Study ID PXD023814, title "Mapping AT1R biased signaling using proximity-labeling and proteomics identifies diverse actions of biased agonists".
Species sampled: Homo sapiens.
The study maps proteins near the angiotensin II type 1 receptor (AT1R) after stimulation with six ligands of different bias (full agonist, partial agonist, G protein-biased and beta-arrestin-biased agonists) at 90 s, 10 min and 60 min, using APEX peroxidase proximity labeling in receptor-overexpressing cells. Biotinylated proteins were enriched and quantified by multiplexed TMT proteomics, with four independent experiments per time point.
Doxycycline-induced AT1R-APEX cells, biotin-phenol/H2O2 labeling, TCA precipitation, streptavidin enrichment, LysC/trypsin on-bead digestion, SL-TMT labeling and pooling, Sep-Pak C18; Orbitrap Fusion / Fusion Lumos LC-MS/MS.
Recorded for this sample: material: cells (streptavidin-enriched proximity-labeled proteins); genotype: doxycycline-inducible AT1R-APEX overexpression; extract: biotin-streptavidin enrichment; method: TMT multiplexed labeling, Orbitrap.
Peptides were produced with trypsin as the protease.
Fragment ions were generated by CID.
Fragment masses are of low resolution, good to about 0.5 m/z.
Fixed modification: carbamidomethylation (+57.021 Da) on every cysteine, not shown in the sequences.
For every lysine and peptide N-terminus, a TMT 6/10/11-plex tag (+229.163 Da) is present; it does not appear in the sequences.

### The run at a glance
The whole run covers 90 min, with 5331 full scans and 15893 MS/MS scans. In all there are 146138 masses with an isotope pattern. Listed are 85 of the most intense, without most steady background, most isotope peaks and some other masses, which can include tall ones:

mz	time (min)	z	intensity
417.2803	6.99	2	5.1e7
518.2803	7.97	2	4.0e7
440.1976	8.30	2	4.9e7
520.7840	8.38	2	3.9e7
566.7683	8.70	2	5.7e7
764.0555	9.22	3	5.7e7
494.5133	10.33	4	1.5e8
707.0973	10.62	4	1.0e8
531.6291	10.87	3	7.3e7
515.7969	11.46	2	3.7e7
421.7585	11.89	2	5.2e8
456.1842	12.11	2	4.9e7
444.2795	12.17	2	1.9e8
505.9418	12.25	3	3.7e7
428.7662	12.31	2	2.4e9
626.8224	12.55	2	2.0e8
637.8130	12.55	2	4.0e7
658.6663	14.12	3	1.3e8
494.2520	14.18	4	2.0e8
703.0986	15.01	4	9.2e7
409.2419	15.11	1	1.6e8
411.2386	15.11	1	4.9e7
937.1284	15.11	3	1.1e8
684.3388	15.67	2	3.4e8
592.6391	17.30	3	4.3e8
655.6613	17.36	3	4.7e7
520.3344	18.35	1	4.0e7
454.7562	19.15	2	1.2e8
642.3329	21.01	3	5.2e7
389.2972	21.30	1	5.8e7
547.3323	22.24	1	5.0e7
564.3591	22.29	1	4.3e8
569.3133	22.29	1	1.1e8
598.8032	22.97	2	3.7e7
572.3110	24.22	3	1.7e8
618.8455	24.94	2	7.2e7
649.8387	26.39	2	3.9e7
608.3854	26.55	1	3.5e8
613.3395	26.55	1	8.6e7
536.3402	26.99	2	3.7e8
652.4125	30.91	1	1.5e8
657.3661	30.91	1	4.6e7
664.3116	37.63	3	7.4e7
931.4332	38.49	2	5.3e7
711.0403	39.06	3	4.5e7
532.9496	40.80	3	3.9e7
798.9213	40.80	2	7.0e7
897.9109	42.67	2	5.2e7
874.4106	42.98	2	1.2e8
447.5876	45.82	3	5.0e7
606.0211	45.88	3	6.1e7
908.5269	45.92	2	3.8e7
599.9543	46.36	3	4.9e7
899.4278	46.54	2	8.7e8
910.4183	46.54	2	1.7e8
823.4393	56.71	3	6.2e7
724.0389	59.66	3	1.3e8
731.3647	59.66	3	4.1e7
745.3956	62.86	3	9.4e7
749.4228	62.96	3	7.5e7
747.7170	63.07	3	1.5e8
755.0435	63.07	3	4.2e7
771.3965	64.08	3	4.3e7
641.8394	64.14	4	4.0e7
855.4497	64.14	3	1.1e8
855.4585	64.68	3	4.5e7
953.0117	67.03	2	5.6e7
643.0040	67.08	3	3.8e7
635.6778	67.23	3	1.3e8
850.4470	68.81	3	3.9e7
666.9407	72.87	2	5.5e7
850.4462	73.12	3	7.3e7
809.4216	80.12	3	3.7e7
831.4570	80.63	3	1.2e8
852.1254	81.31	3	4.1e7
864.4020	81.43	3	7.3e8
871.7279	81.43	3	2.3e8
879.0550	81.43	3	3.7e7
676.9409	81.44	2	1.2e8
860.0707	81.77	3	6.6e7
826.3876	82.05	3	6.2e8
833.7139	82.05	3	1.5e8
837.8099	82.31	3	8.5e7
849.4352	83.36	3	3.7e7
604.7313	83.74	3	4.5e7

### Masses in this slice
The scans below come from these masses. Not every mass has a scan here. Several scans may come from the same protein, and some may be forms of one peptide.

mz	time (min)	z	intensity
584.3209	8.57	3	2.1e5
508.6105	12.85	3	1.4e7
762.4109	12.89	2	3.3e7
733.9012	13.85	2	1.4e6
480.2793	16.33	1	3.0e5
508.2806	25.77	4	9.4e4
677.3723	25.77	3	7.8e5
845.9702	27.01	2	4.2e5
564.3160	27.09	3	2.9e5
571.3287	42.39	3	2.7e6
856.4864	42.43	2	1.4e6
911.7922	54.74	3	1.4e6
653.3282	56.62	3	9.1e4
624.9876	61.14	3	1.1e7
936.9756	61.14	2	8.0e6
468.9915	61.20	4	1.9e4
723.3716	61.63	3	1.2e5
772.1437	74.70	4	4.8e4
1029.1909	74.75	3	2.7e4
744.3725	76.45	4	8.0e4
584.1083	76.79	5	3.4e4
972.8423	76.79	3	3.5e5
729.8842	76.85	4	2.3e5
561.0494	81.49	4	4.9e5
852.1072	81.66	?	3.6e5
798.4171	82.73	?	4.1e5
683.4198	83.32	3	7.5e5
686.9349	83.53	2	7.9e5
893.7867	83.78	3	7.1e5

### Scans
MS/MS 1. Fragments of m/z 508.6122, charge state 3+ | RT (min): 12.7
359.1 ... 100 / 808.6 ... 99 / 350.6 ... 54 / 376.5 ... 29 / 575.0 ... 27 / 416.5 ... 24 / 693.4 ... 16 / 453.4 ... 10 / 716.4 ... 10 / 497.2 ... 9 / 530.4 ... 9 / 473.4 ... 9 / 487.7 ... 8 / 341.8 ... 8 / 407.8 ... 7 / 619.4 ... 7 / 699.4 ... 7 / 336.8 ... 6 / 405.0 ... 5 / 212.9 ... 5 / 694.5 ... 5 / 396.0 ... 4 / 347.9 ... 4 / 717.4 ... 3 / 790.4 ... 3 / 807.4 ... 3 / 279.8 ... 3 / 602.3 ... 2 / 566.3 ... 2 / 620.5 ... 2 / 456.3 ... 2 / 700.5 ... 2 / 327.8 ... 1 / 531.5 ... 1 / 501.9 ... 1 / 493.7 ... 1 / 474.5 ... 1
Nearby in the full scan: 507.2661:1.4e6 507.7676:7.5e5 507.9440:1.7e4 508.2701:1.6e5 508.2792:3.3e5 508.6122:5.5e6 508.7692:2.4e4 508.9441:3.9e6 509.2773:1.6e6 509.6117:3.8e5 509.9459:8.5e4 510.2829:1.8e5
Top candidate: GSVGYDPNEK, 0.99
Protein: Propionyl-CoA carboxylase alpha chain, mitochondrial (PCCA, P05165)
Peak assignments:
359.1  y4++
376.5  y1
396.0  b6-H2O++
405.0  b6++
416.5  y5++
453.4  b7++
473.4  b3
474.5  b3 isotope
530.4  b4
531.5  b4 isotope
575.0  b9++
602.3  y3-NH3
693.4  b5
694.5  b5 isotope
699.4  y4-NH3
700.5  y4-NH3 isotope
716.4  y4
717.4  y4 isotope
790.4  b6-H2O
808.6  b6

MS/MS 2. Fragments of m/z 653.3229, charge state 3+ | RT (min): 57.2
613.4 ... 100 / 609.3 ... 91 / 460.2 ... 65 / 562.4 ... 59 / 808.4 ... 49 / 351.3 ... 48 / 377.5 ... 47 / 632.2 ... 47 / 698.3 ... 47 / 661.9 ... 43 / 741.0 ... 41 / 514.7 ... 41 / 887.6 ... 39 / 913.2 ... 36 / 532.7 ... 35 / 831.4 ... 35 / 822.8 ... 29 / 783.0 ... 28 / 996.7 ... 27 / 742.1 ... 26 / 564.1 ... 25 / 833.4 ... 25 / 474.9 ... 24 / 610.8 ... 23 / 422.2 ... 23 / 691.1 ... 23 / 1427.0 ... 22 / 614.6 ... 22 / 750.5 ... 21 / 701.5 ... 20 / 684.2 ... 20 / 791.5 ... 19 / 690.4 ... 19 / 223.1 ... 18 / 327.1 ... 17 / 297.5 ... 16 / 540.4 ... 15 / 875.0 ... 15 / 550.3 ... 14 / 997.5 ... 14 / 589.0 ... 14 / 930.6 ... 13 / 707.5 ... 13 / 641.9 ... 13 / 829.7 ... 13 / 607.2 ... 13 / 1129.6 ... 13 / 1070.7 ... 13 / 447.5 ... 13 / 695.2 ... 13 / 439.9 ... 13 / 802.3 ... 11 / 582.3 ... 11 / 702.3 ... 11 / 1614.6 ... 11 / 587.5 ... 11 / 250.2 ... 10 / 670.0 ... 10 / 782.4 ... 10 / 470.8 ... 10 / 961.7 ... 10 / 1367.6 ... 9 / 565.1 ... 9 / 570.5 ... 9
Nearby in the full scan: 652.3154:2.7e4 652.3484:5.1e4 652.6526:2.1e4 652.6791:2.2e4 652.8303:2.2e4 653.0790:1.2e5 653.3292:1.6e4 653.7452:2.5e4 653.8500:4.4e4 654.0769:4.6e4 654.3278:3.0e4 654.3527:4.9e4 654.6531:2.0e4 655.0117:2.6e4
Top candidate: unknown

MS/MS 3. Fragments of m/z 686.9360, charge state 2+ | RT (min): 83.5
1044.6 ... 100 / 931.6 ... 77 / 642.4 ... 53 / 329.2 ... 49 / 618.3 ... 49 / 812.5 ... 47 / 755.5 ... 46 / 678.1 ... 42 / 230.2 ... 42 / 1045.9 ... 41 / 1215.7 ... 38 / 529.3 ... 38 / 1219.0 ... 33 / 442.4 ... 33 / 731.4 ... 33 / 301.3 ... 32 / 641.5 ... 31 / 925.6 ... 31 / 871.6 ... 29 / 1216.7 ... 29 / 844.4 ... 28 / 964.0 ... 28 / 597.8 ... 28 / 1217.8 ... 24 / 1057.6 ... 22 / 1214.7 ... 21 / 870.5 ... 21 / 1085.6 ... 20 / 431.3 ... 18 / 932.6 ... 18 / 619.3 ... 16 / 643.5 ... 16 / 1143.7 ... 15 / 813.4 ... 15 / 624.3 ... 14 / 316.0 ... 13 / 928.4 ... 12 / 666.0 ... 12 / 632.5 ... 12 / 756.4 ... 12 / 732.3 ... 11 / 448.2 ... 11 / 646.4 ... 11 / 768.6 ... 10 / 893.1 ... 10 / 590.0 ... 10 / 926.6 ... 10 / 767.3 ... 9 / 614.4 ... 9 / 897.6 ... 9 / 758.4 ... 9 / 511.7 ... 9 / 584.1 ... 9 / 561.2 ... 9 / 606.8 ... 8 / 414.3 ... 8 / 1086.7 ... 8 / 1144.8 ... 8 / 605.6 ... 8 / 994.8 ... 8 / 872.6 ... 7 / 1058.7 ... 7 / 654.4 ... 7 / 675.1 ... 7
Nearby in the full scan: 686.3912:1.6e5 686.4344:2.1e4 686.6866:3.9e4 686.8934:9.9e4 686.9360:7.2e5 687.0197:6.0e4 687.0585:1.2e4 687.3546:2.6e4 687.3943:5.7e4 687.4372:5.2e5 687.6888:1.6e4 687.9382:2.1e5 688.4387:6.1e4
Top candidate: VLSLLGICLR, 0.99
Protein: Hepatocyte growth factor receptor (MET, P08581)
Peak assignments:
301.3  a1
329.2  b1
414.3  a2
431.3  y3-NH3
442.4  b2
448.2  y3
529.3  b3
561.2  y4
614.4  a4
618.3  y5
619.3  y5 isotope
624.3  b4-H2O
642.4  b4
643.5  b4 isotope
678.1  precursor-H2O++
731.4  y6
732.3  y6 isotope
755.5  b5
756.4  b5 isotope
812.5  b6
813.4  b6 isotope
844.4  y7
897.6  a7
925.6  b7
926.6  b7 isotope
931.6  y8
932.6  y8 isotope
1044.6  y9
1057.6  a8
1085.6  b8
1086.7  b8 isotope

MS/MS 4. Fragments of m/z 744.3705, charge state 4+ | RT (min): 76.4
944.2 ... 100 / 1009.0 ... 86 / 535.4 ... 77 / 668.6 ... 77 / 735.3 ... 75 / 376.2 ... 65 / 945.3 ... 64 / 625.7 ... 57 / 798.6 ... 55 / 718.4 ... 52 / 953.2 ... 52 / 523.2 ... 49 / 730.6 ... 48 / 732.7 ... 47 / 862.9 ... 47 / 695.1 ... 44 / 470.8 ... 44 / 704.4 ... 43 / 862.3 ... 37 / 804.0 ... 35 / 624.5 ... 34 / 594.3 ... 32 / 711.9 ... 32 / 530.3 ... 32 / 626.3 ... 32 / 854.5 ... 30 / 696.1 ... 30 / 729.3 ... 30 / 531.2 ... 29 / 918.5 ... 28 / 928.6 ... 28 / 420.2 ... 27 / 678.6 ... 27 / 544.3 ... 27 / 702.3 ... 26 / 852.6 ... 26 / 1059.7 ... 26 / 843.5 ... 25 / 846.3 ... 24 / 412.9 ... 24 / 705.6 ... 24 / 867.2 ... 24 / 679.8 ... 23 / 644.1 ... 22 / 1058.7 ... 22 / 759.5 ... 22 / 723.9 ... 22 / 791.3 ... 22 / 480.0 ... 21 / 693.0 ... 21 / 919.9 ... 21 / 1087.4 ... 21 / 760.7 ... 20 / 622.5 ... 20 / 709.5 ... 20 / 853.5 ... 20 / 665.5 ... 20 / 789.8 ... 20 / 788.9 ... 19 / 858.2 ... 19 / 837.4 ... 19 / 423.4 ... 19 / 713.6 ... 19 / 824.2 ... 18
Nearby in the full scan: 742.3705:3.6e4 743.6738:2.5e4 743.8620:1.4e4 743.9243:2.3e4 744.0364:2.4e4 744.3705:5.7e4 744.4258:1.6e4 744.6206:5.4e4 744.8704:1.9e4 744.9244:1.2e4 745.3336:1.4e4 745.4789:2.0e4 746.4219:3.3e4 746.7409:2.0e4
Top candidate: SVDPTQTEYQGMIEIVEEGDM[Oxidation]K with an M+1 precursor, 0.95
Protein: Cold shock domain-containing protein E1 (CSDE1, O75534)
Peak assignments:
376.2  y1
523.2  y2
695.1  y4
704.4  y10++
718.4  b11++
729.3  b5
798.6  y12++
824.2  y5
862.9  y13++
944.2  y14++
953.2  y6
1087.4  b8

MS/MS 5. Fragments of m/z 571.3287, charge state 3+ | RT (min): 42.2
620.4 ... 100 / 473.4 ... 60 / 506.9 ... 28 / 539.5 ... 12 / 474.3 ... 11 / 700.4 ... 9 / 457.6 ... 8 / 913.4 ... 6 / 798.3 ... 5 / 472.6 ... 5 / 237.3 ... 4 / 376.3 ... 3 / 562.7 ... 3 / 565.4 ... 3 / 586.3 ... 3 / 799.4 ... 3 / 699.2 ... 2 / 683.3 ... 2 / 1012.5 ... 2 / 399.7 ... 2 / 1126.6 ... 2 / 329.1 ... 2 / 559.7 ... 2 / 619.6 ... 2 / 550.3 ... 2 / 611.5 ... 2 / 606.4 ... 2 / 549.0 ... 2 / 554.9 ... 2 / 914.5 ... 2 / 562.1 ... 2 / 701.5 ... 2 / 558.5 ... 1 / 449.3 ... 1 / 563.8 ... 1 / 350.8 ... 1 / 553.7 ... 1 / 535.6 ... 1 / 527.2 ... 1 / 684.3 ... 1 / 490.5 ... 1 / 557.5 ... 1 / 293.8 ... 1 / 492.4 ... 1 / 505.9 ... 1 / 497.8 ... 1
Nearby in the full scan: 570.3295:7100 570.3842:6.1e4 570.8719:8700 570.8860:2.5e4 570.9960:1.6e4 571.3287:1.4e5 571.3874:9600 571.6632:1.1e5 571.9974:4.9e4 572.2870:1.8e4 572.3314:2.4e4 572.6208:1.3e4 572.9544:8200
Top candidate: GEGPEVDVNLPK, 0.99
Protein: Neuroblast differentiation-associated protein AHNAK (AHNAK, Q09666)
Peak assignments:
376.3  y1
399.7  b6++
473.4  y2
474.3  y2 isotope
506.9  b8++
562.7  y8-H2O++
565.4  precursor-H2O+++
586.3  y3
620.4  y9++ or b10++
683.3  y4-NH3
684.3  y4-NH3 isotope
699.2  b5
700.4  y4
701.5  y4 isotope
798.3  b6
913.4  b7
1012.5  b8
1126.6  b9

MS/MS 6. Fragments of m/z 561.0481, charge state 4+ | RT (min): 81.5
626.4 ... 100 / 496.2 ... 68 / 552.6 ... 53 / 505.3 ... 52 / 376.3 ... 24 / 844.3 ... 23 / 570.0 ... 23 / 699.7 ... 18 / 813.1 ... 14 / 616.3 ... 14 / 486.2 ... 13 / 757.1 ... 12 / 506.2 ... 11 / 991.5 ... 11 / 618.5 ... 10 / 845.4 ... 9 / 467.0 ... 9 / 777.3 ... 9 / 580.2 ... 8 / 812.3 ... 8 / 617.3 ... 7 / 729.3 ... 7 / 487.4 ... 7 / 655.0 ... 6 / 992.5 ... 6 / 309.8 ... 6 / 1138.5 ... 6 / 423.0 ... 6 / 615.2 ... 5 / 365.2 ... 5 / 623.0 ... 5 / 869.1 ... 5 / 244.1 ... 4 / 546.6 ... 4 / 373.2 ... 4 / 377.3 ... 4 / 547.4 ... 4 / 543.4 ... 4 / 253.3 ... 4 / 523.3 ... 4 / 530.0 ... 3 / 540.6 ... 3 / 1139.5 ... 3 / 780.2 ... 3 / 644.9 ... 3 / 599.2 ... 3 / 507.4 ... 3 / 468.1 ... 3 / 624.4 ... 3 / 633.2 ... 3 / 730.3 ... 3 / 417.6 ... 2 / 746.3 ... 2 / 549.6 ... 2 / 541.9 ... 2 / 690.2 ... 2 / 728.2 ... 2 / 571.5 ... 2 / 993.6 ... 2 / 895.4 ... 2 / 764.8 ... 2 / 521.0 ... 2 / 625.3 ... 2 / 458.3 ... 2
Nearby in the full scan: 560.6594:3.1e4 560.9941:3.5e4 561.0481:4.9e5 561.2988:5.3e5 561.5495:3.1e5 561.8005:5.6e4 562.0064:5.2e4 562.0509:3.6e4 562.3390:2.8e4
Top candidate: GVDDLDFFIGDEAIEK, 0.99
Protein: Actin-related protein 3 (ACTR3, P61158)
Peak assignments:
253.3  y2++
309.8  y3++
376.3  y1
377.3  y1 isotope
496.2  b7++ or y7++
505.3  y2
506.2  y2 isotope
552.6  y8++
570.0  b8++
616.3  b4
617.3  b4 isotope
618.5  y3
626.4  b9++
655.0  b10++
699.7  y10++
729.3  b5
730.3  b5 isotope
757.1  y11++
777.3  b12++
844.3  b6
845.4  b6 isotope
991.5  b7
992.5  b7 isotope
1138.5  b8
1139.5  b8 isotope

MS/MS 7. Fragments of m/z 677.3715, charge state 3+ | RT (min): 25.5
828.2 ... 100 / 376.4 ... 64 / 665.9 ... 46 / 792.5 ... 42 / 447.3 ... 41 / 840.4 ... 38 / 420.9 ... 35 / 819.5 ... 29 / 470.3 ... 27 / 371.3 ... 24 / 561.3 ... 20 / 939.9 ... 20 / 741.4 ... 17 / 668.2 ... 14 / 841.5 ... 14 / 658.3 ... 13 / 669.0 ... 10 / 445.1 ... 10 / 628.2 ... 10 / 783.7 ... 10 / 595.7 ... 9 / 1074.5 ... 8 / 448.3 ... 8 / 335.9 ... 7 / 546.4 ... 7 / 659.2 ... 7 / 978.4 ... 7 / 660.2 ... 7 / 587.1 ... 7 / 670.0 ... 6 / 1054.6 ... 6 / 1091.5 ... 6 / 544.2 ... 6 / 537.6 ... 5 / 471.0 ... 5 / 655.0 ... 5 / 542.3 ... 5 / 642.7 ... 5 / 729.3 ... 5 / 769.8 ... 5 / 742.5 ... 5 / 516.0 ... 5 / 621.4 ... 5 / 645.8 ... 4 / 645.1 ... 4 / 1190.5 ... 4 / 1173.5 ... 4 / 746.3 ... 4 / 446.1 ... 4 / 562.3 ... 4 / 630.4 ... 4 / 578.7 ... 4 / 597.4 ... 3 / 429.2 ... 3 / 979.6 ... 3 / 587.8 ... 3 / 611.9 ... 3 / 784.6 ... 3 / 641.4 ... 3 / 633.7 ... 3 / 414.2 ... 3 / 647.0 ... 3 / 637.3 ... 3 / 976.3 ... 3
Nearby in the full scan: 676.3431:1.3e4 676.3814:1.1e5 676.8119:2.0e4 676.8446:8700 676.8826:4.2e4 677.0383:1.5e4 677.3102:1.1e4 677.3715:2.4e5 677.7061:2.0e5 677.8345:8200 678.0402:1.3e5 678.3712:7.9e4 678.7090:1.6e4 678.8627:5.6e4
Top candidate: ALQQAVVDDDANNAK, 0.99
Protein: CD81 antigen (CD81, P60033)
Peak assignments:
371.3  b5++
376.4  y1
414.2  b2
420.9  b6++
429.2  y2-H2O
447.3  y2
448.3  y2 isotope
470.3  b7++
542.3  b3
546.4  y8++
561.3  y3
562.3  y3 isotope
595.7  y9++
658.3  y4-NH3
659.2  y4-NH3 isotope
741.4  b5
742.5  b5 isotope
746.3  y5
792.5  b13++
828.2  b14++
840.4  b6
841.5  b6 isotope
976.3  y7
1054.6  b8
1091.5  y8
1190.5  y9

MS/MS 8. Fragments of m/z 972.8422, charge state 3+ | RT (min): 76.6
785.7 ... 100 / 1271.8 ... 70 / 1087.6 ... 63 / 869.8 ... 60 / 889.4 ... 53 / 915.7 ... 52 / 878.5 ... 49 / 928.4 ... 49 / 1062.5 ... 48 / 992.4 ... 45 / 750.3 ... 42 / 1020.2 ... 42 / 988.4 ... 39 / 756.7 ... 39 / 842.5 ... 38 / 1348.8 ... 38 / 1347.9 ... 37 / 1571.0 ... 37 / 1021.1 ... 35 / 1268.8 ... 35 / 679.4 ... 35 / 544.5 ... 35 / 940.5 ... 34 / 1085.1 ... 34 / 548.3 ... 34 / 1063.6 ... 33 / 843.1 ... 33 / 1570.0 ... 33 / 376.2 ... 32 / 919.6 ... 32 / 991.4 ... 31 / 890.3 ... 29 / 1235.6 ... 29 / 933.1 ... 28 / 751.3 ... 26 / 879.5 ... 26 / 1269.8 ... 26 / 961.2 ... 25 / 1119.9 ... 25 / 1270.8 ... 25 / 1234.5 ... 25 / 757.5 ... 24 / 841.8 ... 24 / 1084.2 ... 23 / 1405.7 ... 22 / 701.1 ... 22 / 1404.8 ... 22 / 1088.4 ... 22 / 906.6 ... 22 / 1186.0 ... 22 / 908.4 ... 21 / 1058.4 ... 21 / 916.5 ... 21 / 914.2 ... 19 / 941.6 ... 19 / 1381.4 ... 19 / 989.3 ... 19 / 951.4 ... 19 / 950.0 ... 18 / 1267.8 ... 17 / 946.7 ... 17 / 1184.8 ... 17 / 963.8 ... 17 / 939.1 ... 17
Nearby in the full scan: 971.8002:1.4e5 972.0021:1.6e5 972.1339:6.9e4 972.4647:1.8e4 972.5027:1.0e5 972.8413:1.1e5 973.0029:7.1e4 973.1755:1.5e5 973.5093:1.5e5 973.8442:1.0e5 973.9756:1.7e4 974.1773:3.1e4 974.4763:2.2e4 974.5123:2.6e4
Top candidate: CLAAEDVVFIGPDTHAIQAMGDK, 0.99
Protein: Propionyl-CoA carboxylase alpha chain, mitochondrial (PCCA, P05165)
Peak assignments:
376.2  y1
548.3  y3
679.4  y4
750.3  y5
751.3  y5 isotope
756.7  y12++
785.7  y13++
841.8  y14++
843.1  y22+++
878.5  y6
879.5  y6 isotope
889.4  b6
890.3  b6 isotope
906.6  y15-H2O++
915.7  y15++
928.4  b15++
963.8  b16++
988.4  b7
989.3  b7 isotope
991.4  y7
1020.2  b17++
1062.5  y8
1063.6  y8 isotope
1084.2  b18++
1087.6  b8
1088.4  b8 isotope
1119.9  b19++
1234.5  b9
1404.8  b11
1405.7  b11 isotope

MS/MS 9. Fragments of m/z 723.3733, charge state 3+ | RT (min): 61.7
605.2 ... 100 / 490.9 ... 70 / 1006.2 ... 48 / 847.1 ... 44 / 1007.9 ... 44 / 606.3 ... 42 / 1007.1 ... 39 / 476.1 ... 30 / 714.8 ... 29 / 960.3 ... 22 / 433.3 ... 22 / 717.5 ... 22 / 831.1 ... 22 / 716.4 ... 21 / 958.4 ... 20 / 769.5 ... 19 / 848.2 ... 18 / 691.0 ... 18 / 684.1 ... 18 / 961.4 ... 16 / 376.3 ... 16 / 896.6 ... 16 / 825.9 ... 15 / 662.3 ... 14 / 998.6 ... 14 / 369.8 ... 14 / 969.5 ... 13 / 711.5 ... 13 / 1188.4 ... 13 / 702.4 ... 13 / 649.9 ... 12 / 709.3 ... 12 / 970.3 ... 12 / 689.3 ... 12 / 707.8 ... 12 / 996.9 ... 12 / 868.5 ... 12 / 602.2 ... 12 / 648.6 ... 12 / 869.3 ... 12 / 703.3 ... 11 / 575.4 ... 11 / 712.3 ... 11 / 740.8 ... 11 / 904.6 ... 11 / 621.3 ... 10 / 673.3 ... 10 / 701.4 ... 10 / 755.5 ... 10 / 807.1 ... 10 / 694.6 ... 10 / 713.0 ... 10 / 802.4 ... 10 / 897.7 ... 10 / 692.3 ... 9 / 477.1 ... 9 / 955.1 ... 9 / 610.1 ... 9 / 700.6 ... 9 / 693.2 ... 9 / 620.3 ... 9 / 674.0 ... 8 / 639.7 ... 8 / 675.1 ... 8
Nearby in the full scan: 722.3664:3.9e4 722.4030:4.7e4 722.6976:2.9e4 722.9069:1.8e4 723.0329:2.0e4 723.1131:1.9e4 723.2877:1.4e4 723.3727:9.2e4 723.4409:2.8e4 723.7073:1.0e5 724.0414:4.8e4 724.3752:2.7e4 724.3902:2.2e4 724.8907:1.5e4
Top candidate: MDVNVGDIDIEGPEGK, carrying a sodium ion in place of a proton (+21.982 Da) at an undetermined site, 0.90
Protein: Neuroblast differentiation-associated protein AHNAK (AHNAK, Q09666)
Peak assignments:
376.3  y1
433.3  y2
476.1  b2
477.1  b2 isotope
575.4  b3
605.2  y9++
662.3  y10++ or b10++
689.3  b4
691.0  y11++
716.4  y5
717.5  precursor-H2O+++
755.5  b12++
847.1  y14++
868.5  b14++
904.6  y15++
958.4  y7
960.3  b7
961.4  b7 isotope

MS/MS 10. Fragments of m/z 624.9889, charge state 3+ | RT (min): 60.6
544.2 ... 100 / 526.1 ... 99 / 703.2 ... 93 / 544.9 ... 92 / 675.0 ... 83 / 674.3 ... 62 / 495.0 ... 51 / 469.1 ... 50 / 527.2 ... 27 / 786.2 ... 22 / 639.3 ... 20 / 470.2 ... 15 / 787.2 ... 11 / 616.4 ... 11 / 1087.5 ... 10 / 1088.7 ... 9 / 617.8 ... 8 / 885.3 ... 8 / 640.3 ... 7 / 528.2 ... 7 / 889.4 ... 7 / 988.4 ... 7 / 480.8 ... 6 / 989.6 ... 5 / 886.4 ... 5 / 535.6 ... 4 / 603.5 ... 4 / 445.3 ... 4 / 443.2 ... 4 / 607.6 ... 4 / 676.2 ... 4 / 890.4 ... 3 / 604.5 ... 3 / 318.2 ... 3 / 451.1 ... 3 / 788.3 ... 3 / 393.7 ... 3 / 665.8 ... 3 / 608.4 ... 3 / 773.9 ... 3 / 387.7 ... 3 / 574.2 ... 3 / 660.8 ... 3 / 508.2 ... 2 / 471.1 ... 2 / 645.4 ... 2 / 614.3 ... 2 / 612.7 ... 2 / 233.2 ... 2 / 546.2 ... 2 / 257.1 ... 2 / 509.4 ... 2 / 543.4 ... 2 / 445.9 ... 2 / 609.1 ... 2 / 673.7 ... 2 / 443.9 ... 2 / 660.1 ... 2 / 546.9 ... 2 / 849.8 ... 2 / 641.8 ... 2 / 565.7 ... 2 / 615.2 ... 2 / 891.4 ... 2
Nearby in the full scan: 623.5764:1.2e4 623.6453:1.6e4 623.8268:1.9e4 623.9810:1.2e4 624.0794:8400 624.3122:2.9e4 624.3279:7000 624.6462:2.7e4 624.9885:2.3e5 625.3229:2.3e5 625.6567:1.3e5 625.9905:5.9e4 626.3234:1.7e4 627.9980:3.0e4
Relative to scan 8, the neutral mass is about 1043.56 Da lighter. Shared peaks include scan 8's b6, b7 and b8. Shifted by that mass, divided by the ion's charge: scan 8's y15++ to 393.7 (y7++ here).
Top candidate: CLAAEDVVFIGPDTH, 0.99
Protein: Propionyl-CoA carboxylase alpha chain, mitochondrial (PCCA, P05165)
Peak assignments:
257.1  y2
393.7  y7++
443.2  y8++
451.1  y4-H2O
469.1  y4
470.2  y4 isotope
495.0  b7++
508.2  y5-H2O
526.1  y5
527.2  y5 isotope
544.2  b8++
546.2  a3
574.2  b3
617.8  b9++
639.3  y6
640.3  y6 isotope
645.4  b4
674.3  b10++
703.2  b11++
786.2  y7
787.2  y7 isotope
885.3  y8
886.4  y8 isotope
889.4  b6
890.4  b6 isotope
988.4  b7
989.6  b7 isotope
1087.5  b8

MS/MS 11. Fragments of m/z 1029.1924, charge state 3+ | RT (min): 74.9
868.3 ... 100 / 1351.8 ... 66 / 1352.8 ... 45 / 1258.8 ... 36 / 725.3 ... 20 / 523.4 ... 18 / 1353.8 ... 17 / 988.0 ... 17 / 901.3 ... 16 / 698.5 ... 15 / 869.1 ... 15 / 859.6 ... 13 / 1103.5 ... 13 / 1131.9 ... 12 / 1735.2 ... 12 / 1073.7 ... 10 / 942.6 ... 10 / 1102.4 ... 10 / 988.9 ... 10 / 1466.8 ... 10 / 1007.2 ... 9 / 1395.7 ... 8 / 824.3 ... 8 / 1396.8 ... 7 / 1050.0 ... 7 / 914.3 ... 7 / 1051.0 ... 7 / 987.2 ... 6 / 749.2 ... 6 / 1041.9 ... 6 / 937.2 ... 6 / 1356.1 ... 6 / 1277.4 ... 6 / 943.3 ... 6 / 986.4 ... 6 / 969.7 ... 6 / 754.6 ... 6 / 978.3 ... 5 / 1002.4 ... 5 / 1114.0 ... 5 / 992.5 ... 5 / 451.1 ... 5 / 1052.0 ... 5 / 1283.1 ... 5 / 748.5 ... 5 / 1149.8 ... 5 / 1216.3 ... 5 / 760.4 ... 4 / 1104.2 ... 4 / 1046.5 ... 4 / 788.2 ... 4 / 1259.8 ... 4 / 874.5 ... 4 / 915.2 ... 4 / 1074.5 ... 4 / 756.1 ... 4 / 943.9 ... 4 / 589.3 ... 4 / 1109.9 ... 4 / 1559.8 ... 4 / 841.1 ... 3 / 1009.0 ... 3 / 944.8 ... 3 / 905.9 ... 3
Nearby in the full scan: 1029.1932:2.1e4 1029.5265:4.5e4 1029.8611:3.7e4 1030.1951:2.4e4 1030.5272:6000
Top candidate: TIQSELGDYDPELHGVDYVSDFK, 0.99
Protein: Protein 4.1 (EPB41, P11171)
Peak assignments:
523.4  y2
698.5  y10++
725.3  y4 or b11++
868.3  y13++
943.3  b15++
992.5  b16++
1007.2  y15++
1050.0  b17++
1073.7  b8
1102.4  y7
1131.9  b18++
1149.8  y18++
1258.8  y9
1259.8  y9 isotope
1351.8  b10
1352.8  b10 isotope
1395.7  y10
1396.8  y10 isotope
1559.8  b12-H2O

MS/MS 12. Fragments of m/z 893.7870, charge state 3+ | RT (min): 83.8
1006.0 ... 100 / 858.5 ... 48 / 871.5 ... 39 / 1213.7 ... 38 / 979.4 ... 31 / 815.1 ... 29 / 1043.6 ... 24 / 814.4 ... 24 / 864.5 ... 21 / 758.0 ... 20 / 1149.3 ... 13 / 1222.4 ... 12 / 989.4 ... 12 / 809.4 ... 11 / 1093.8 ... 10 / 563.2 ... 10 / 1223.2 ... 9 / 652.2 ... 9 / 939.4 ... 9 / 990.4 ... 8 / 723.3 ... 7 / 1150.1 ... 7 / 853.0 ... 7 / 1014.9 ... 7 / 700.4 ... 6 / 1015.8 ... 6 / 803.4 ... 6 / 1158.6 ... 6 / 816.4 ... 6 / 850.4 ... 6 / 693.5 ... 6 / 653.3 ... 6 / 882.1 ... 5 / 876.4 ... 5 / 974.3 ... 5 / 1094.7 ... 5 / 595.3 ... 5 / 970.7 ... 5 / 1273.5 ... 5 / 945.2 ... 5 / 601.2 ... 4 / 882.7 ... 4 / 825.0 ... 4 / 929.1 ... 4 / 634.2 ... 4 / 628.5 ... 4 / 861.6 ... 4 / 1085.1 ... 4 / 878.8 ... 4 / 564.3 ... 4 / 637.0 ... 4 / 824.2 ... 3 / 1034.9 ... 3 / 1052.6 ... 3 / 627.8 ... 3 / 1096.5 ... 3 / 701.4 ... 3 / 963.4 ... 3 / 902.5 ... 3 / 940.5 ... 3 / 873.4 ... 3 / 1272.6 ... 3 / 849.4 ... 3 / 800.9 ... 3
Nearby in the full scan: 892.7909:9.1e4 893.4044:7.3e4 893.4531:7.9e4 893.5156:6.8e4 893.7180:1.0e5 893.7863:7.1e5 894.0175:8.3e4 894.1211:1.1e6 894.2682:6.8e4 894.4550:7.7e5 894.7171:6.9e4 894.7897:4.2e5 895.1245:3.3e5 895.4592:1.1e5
Top candidate: EIEVDSSPSVLEILDTAGTEQFA, 0.90
Protein: Ras-related protein Rap-2b (RAP2B, P61225) (or a close relative)
Peak assignments:
595.3  y5
601.2  b3
634.2  y6-H2O
652.2  y6
700.4  b4
701.4  b4 isotope
723.3  y7
758.0  b12++
814.4  b13++
824.2  y8
871.5  b14++
902.5  b6
939.4  y9
940.5  y9 isotope
979.4  b16++
989.4  b7
990.4  b7 isotope
1093.8  b19++
1149.3  b20-H2O++
1222.4  b21++
1272.6  b10

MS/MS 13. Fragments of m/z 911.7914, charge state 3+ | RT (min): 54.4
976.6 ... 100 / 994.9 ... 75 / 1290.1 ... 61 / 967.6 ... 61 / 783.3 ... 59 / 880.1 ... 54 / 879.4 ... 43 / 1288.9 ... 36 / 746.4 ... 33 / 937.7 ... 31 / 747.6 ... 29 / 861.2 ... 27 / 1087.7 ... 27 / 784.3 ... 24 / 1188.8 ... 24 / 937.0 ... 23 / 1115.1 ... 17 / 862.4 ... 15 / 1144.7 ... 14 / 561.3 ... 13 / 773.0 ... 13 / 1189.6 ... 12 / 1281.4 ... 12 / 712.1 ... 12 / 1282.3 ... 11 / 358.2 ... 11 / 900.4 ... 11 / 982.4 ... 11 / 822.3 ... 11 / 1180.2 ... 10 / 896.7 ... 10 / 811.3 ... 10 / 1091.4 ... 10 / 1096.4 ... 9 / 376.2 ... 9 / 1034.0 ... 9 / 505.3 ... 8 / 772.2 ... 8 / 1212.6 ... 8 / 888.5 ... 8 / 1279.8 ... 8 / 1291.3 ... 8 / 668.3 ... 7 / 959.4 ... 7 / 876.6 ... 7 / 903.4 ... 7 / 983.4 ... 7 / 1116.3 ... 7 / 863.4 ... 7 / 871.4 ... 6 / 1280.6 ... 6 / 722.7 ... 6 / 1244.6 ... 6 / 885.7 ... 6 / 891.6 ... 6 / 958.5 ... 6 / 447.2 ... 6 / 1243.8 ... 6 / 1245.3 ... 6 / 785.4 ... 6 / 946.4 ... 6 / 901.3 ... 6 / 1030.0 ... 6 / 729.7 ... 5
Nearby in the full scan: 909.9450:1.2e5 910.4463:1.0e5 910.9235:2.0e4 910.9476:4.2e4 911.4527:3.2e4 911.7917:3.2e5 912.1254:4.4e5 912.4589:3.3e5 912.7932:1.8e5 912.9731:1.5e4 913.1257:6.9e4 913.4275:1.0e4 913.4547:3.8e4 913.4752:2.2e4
Top candidate: unassigned

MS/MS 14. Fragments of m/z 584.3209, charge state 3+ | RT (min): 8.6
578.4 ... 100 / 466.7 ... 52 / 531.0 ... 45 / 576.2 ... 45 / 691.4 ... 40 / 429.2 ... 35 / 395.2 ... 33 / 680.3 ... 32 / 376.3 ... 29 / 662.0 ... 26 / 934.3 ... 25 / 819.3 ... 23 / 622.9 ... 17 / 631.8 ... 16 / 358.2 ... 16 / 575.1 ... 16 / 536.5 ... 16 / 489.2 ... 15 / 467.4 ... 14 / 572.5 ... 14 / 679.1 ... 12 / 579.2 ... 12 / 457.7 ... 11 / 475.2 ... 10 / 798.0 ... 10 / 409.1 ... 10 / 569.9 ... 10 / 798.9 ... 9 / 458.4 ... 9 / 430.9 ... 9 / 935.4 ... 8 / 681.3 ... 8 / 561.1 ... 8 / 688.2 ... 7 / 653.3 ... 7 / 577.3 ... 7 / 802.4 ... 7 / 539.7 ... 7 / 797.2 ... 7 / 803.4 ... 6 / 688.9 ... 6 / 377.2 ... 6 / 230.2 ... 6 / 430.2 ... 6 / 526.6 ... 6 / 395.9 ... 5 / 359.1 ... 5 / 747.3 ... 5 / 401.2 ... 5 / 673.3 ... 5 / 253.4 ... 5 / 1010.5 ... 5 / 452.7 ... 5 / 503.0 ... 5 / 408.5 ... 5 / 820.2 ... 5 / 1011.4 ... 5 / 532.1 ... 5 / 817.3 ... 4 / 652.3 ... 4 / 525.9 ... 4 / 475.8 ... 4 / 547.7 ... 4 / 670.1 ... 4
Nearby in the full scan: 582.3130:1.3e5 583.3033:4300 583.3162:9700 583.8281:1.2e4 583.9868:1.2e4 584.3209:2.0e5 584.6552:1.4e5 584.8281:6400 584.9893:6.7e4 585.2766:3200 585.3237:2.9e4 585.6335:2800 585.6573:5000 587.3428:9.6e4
Top candidate: QAPPGHDQDSLK, 0.99
Protein: Golgi-associated PDZ and coiled-coil motif-containing protein (GOPC, Q9HD26)
Peak assignments:
358.2  b1 or y1-H2O
376.3  y1
377.2  y1 isotope
401.2  a2
409.1  b6++ or y9+++
429.2  b2
430.2  b2 isotope
457.7  b7-H2O++
466.7  b7++
489.2  y2
531.0  b8++
536.5  y7++
576.2  y3
577.3  y3 isotope
578.4  precursor-H2O+++
622.9  b10-H2O++
631.8  b10++
662.0  y10++
673.3  y4-H2O
679.1  b11-H2O++
680.3  b5
681.3  b5 isotope
691.4  y4
802.4  y5-NH3
817.3  b6
819.3  y5
820.2  y5 isotope
934.3  y6
935.4  y6 isotope

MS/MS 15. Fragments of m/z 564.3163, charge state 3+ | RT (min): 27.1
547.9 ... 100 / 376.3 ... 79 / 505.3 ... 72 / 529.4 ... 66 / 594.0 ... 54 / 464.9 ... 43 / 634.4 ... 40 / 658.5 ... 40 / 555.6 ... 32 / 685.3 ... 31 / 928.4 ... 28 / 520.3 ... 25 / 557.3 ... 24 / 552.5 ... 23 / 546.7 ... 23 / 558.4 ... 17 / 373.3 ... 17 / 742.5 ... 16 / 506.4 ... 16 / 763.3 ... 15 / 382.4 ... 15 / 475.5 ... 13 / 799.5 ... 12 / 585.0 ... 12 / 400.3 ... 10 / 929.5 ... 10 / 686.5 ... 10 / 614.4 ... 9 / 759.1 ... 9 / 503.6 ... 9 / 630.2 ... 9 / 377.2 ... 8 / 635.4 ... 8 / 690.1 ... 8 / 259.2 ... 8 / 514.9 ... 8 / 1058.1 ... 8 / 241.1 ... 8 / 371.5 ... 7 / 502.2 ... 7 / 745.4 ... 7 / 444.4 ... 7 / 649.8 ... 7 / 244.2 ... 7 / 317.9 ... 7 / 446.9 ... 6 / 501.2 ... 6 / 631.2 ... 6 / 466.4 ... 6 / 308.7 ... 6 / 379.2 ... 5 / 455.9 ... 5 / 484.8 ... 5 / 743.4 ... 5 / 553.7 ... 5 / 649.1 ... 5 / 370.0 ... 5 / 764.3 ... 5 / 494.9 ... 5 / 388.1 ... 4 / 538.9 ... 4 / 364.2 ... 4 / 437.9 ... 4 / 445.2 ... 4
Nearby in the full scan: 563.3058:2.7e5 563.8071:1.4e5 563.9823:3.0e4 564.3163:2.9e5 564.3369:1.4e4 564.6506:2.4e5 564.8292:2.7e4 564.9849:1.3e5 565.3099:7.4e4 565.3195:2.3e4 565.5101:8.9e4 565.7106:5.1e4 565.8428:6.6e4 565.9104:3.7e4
Top candidate: TLLGAGGEEEEK, 0.99
Protein: Plasma membrane calcium-transporting ATPase 1 (ATP2B1, P20020) (or a close relative)
Peak assignments:
376.3  y1
377.2  y1 isotope
382.4  y4++
400.3  b7++
455.9  b8-H2O++
464.9  b8++
475.5  y6++
503.6  y7++
505.3  y2
506.4  y2 isotope
520.3  b9-H2O++
529.4  b9++ or a3
557.3  b3
585.0  b10-H2O++
594.0  b10++
614.4  b4
634.4  y3
635.4  y3 isotope
658.5  b11++
685.3  b5
686.5  b5 isotope
742.5  b6
743.4  b6 isotope
745.4  y4-H2O
763.3  y4
764.3  y4 isotope
799.5  b7
928.4  b8
929.5  b8 isotope

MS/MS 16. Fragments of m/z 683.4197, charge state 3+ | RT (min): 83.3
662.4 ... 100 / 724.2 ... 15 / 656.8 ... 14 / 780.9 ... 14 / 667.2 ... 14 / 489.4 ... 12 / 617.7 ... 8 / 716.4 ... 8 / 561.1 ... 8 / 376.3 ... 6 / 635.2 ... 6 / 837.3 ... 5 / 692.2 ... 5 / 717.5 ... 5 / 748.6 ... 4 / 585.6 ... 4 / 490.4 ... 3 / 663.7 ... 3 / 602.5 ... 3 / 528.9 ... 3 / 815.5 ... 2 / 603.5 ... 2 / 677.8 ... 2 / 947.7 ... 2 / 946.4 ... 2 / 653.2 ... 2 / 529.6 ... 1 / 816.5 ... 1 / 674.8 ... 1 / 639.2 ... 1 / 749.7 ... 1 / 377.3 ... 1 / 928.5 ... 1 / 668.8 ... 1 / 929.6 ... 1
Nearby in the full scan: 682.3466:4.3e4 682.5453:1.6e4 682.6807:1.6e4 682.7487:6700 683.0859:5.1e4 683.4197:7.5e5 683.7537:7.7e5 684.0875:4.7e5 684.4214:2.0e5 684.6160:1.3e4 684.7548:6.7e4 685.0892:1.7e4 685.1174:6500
Top candidate: M[Oxidation]RPTFLEIVNLLK, 0.99
Protein: Insulin receptor (INSR, P06213)
Peak assignments:
376.3  y1
489.4  y2
490.4  y2 isotope
561.1  b7++
602.5  y3
617.7  b8++
667.2  b9++
716.4  y4
724.2  b10++
780.9  b11++
815.5  y5
816.5  y5 isotope

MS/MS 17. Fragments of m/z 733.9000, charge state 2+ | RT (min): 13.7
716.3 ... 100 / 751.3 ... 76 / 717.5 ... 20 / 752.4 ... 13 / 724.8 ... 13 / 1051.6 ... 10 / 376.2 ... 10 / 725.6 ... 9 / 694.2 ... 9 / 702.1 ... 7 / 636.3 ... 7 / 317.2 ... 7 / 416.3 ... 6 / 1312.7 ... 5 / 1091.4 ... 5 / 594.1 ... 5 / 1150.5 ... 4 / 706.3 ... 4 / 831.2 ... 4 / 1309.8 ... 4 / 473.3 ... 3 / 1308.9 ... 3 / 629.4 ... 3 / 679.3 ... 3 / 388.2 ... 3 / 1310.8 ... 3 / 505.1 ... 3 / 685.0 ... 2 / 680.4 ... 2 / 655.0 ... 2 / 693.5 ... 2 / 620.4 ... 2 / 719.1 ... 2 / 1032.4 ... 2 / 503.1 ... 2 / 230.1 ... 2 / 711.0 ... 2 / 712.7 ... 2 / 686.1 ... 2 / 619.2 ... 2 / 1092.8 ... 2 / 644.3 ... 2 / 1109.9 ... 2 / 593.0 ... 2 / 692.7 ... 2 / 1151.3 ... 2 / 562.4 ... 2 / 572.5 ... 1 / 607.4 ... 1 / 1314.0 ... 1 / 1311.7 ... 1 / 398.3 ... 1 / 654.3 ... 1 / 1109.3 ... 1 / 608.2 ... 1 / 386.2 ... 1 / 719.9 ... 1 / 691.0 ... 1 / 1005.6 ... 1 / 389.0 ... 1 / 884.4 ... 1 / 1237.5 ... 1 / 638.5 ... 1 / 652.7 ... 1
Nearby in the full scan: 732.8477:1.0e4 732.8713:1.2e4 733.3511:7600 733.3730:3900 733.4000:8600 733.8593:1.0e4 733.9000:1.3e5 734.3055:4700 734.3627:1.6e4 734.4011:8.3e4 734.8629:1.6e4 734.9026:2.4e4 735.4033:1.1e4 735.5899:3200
Against scan 1, this peptide measures about 57.03 Da lighter. Recurring here: scan 1's y1 and y4. Shifted by that mass: scan 1's b3 to 416.3 (b2 here), b4 to 473.3 (b3 here), b5 to 636.3 (b4 here), b6 to 751.3 (b5 here).
Top candidate: SVGYDPNEK, 0.99
Protein: Propionyl-CoA carboxylase alpha chain, mitochondrial (PCCA, P05165)
Peak assignments:
317.2  b1
376.2  y1
388.2  a2
416.3  b2
473.3  b3
636.3  b4
716.3  y4
717.5  y4 isotope
724.8  precursor-H2O++
725.6  precursor-NH3++
751.3  b5
752.4  b5 isotope
1051.6  y7
1091.4  b8
1150.5  y8
1151.3  y8 isotope

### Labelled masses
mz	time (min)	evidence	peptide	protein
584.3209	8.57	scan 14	QAPPGHDQDSLK	GOPC
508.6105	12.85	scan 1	GSVGYDPNEK	PCCA
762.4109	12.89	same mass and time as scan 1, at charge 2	GSVGYDPNEK	PCCA
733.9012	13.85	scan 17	SVGYDPNEK	PCCA
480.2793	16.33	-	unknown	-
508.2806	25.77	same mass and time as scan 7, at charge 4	ALQQAVVDDDANNAK	CD81
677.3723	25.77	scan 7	ALQQAVVDDDANNAK	CD81
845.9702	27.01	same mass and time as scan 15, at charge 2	TLLGAGGEEEEK	ATP2B1 (or a close relative)
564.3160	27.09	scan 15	TLLGAGGEEEEK	ATP2B1 (or a close relative)
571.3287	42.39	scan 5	GEGPEVDVNLPK	AHNAK
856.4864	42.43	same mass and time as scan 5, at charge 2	GEGPEVDVNLPK	AHNAK
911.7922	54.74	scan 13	unknown	-
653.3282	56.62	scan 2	unknown	-
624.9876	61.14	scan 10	CLAAEDVVFIGPDTH	PCCA
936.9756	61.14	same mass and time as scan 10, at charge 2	CLAAEDVVFIGPDTH	PCCA
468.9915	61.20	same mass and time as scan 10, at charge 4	CLAAEDVVFIGPDTH	PCCA
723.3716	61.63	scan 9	MDVNVGDIDIEGPEGK with a sodium ion in place of a proton (+21.982 Da) (unlocalised)	AHNAK
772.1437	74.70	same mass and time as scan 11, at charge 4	TIQSELGDYDPELHGVDYVSDFK	EPB41
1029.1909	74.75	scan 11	TIQSELGDYDPELHGVDYVSDFK	EPB41
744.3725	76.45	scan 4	SVDPTQTEYQGMIEIVEEGDM[Oxidation]K with an M+1 precursor	CSDE1
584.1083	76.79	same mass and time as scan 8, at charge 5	CLAAEDVVFIGPDTHAIQAMGDK	PCCA
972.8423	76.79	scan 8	CLAAEDVVFIGPDTHAIQAMGDK	PCCA
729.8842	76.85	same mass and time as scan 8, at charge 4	CLAAEDVVFIGPDTHAIQAMGDK	PCCA
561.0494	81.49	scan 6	GVDDLDFFIGDEAIEK	ACTR3
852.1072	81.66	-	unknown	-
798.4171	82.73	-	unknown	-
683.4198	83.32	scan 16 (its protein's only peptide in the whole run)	M[Oxidation]RPTFLEIVNLLK	INSR (rests on one peptide)
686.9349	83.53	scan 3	VLSLLGICLR	MET
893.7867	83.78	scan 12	EIEVDSSPSVLEILDTAGTEQFA	RAP2B (or a close relative)

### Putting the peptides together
- Scans 1, 8, 10 and 17: 4 peptides of Propionyl-CoA carboxylase alpha chain, mitochondrial (PCCA, P05165). These scans cover residues 52-61 and 155-177 of its 728 residues.
- Scans 5 and 9: 2 peptides of Neuroblast differentiation-associated protein AHNAK (AHNAK, Q09666). These scans cover residues 1141-1152 and 1620-1635 of its 5890 residues.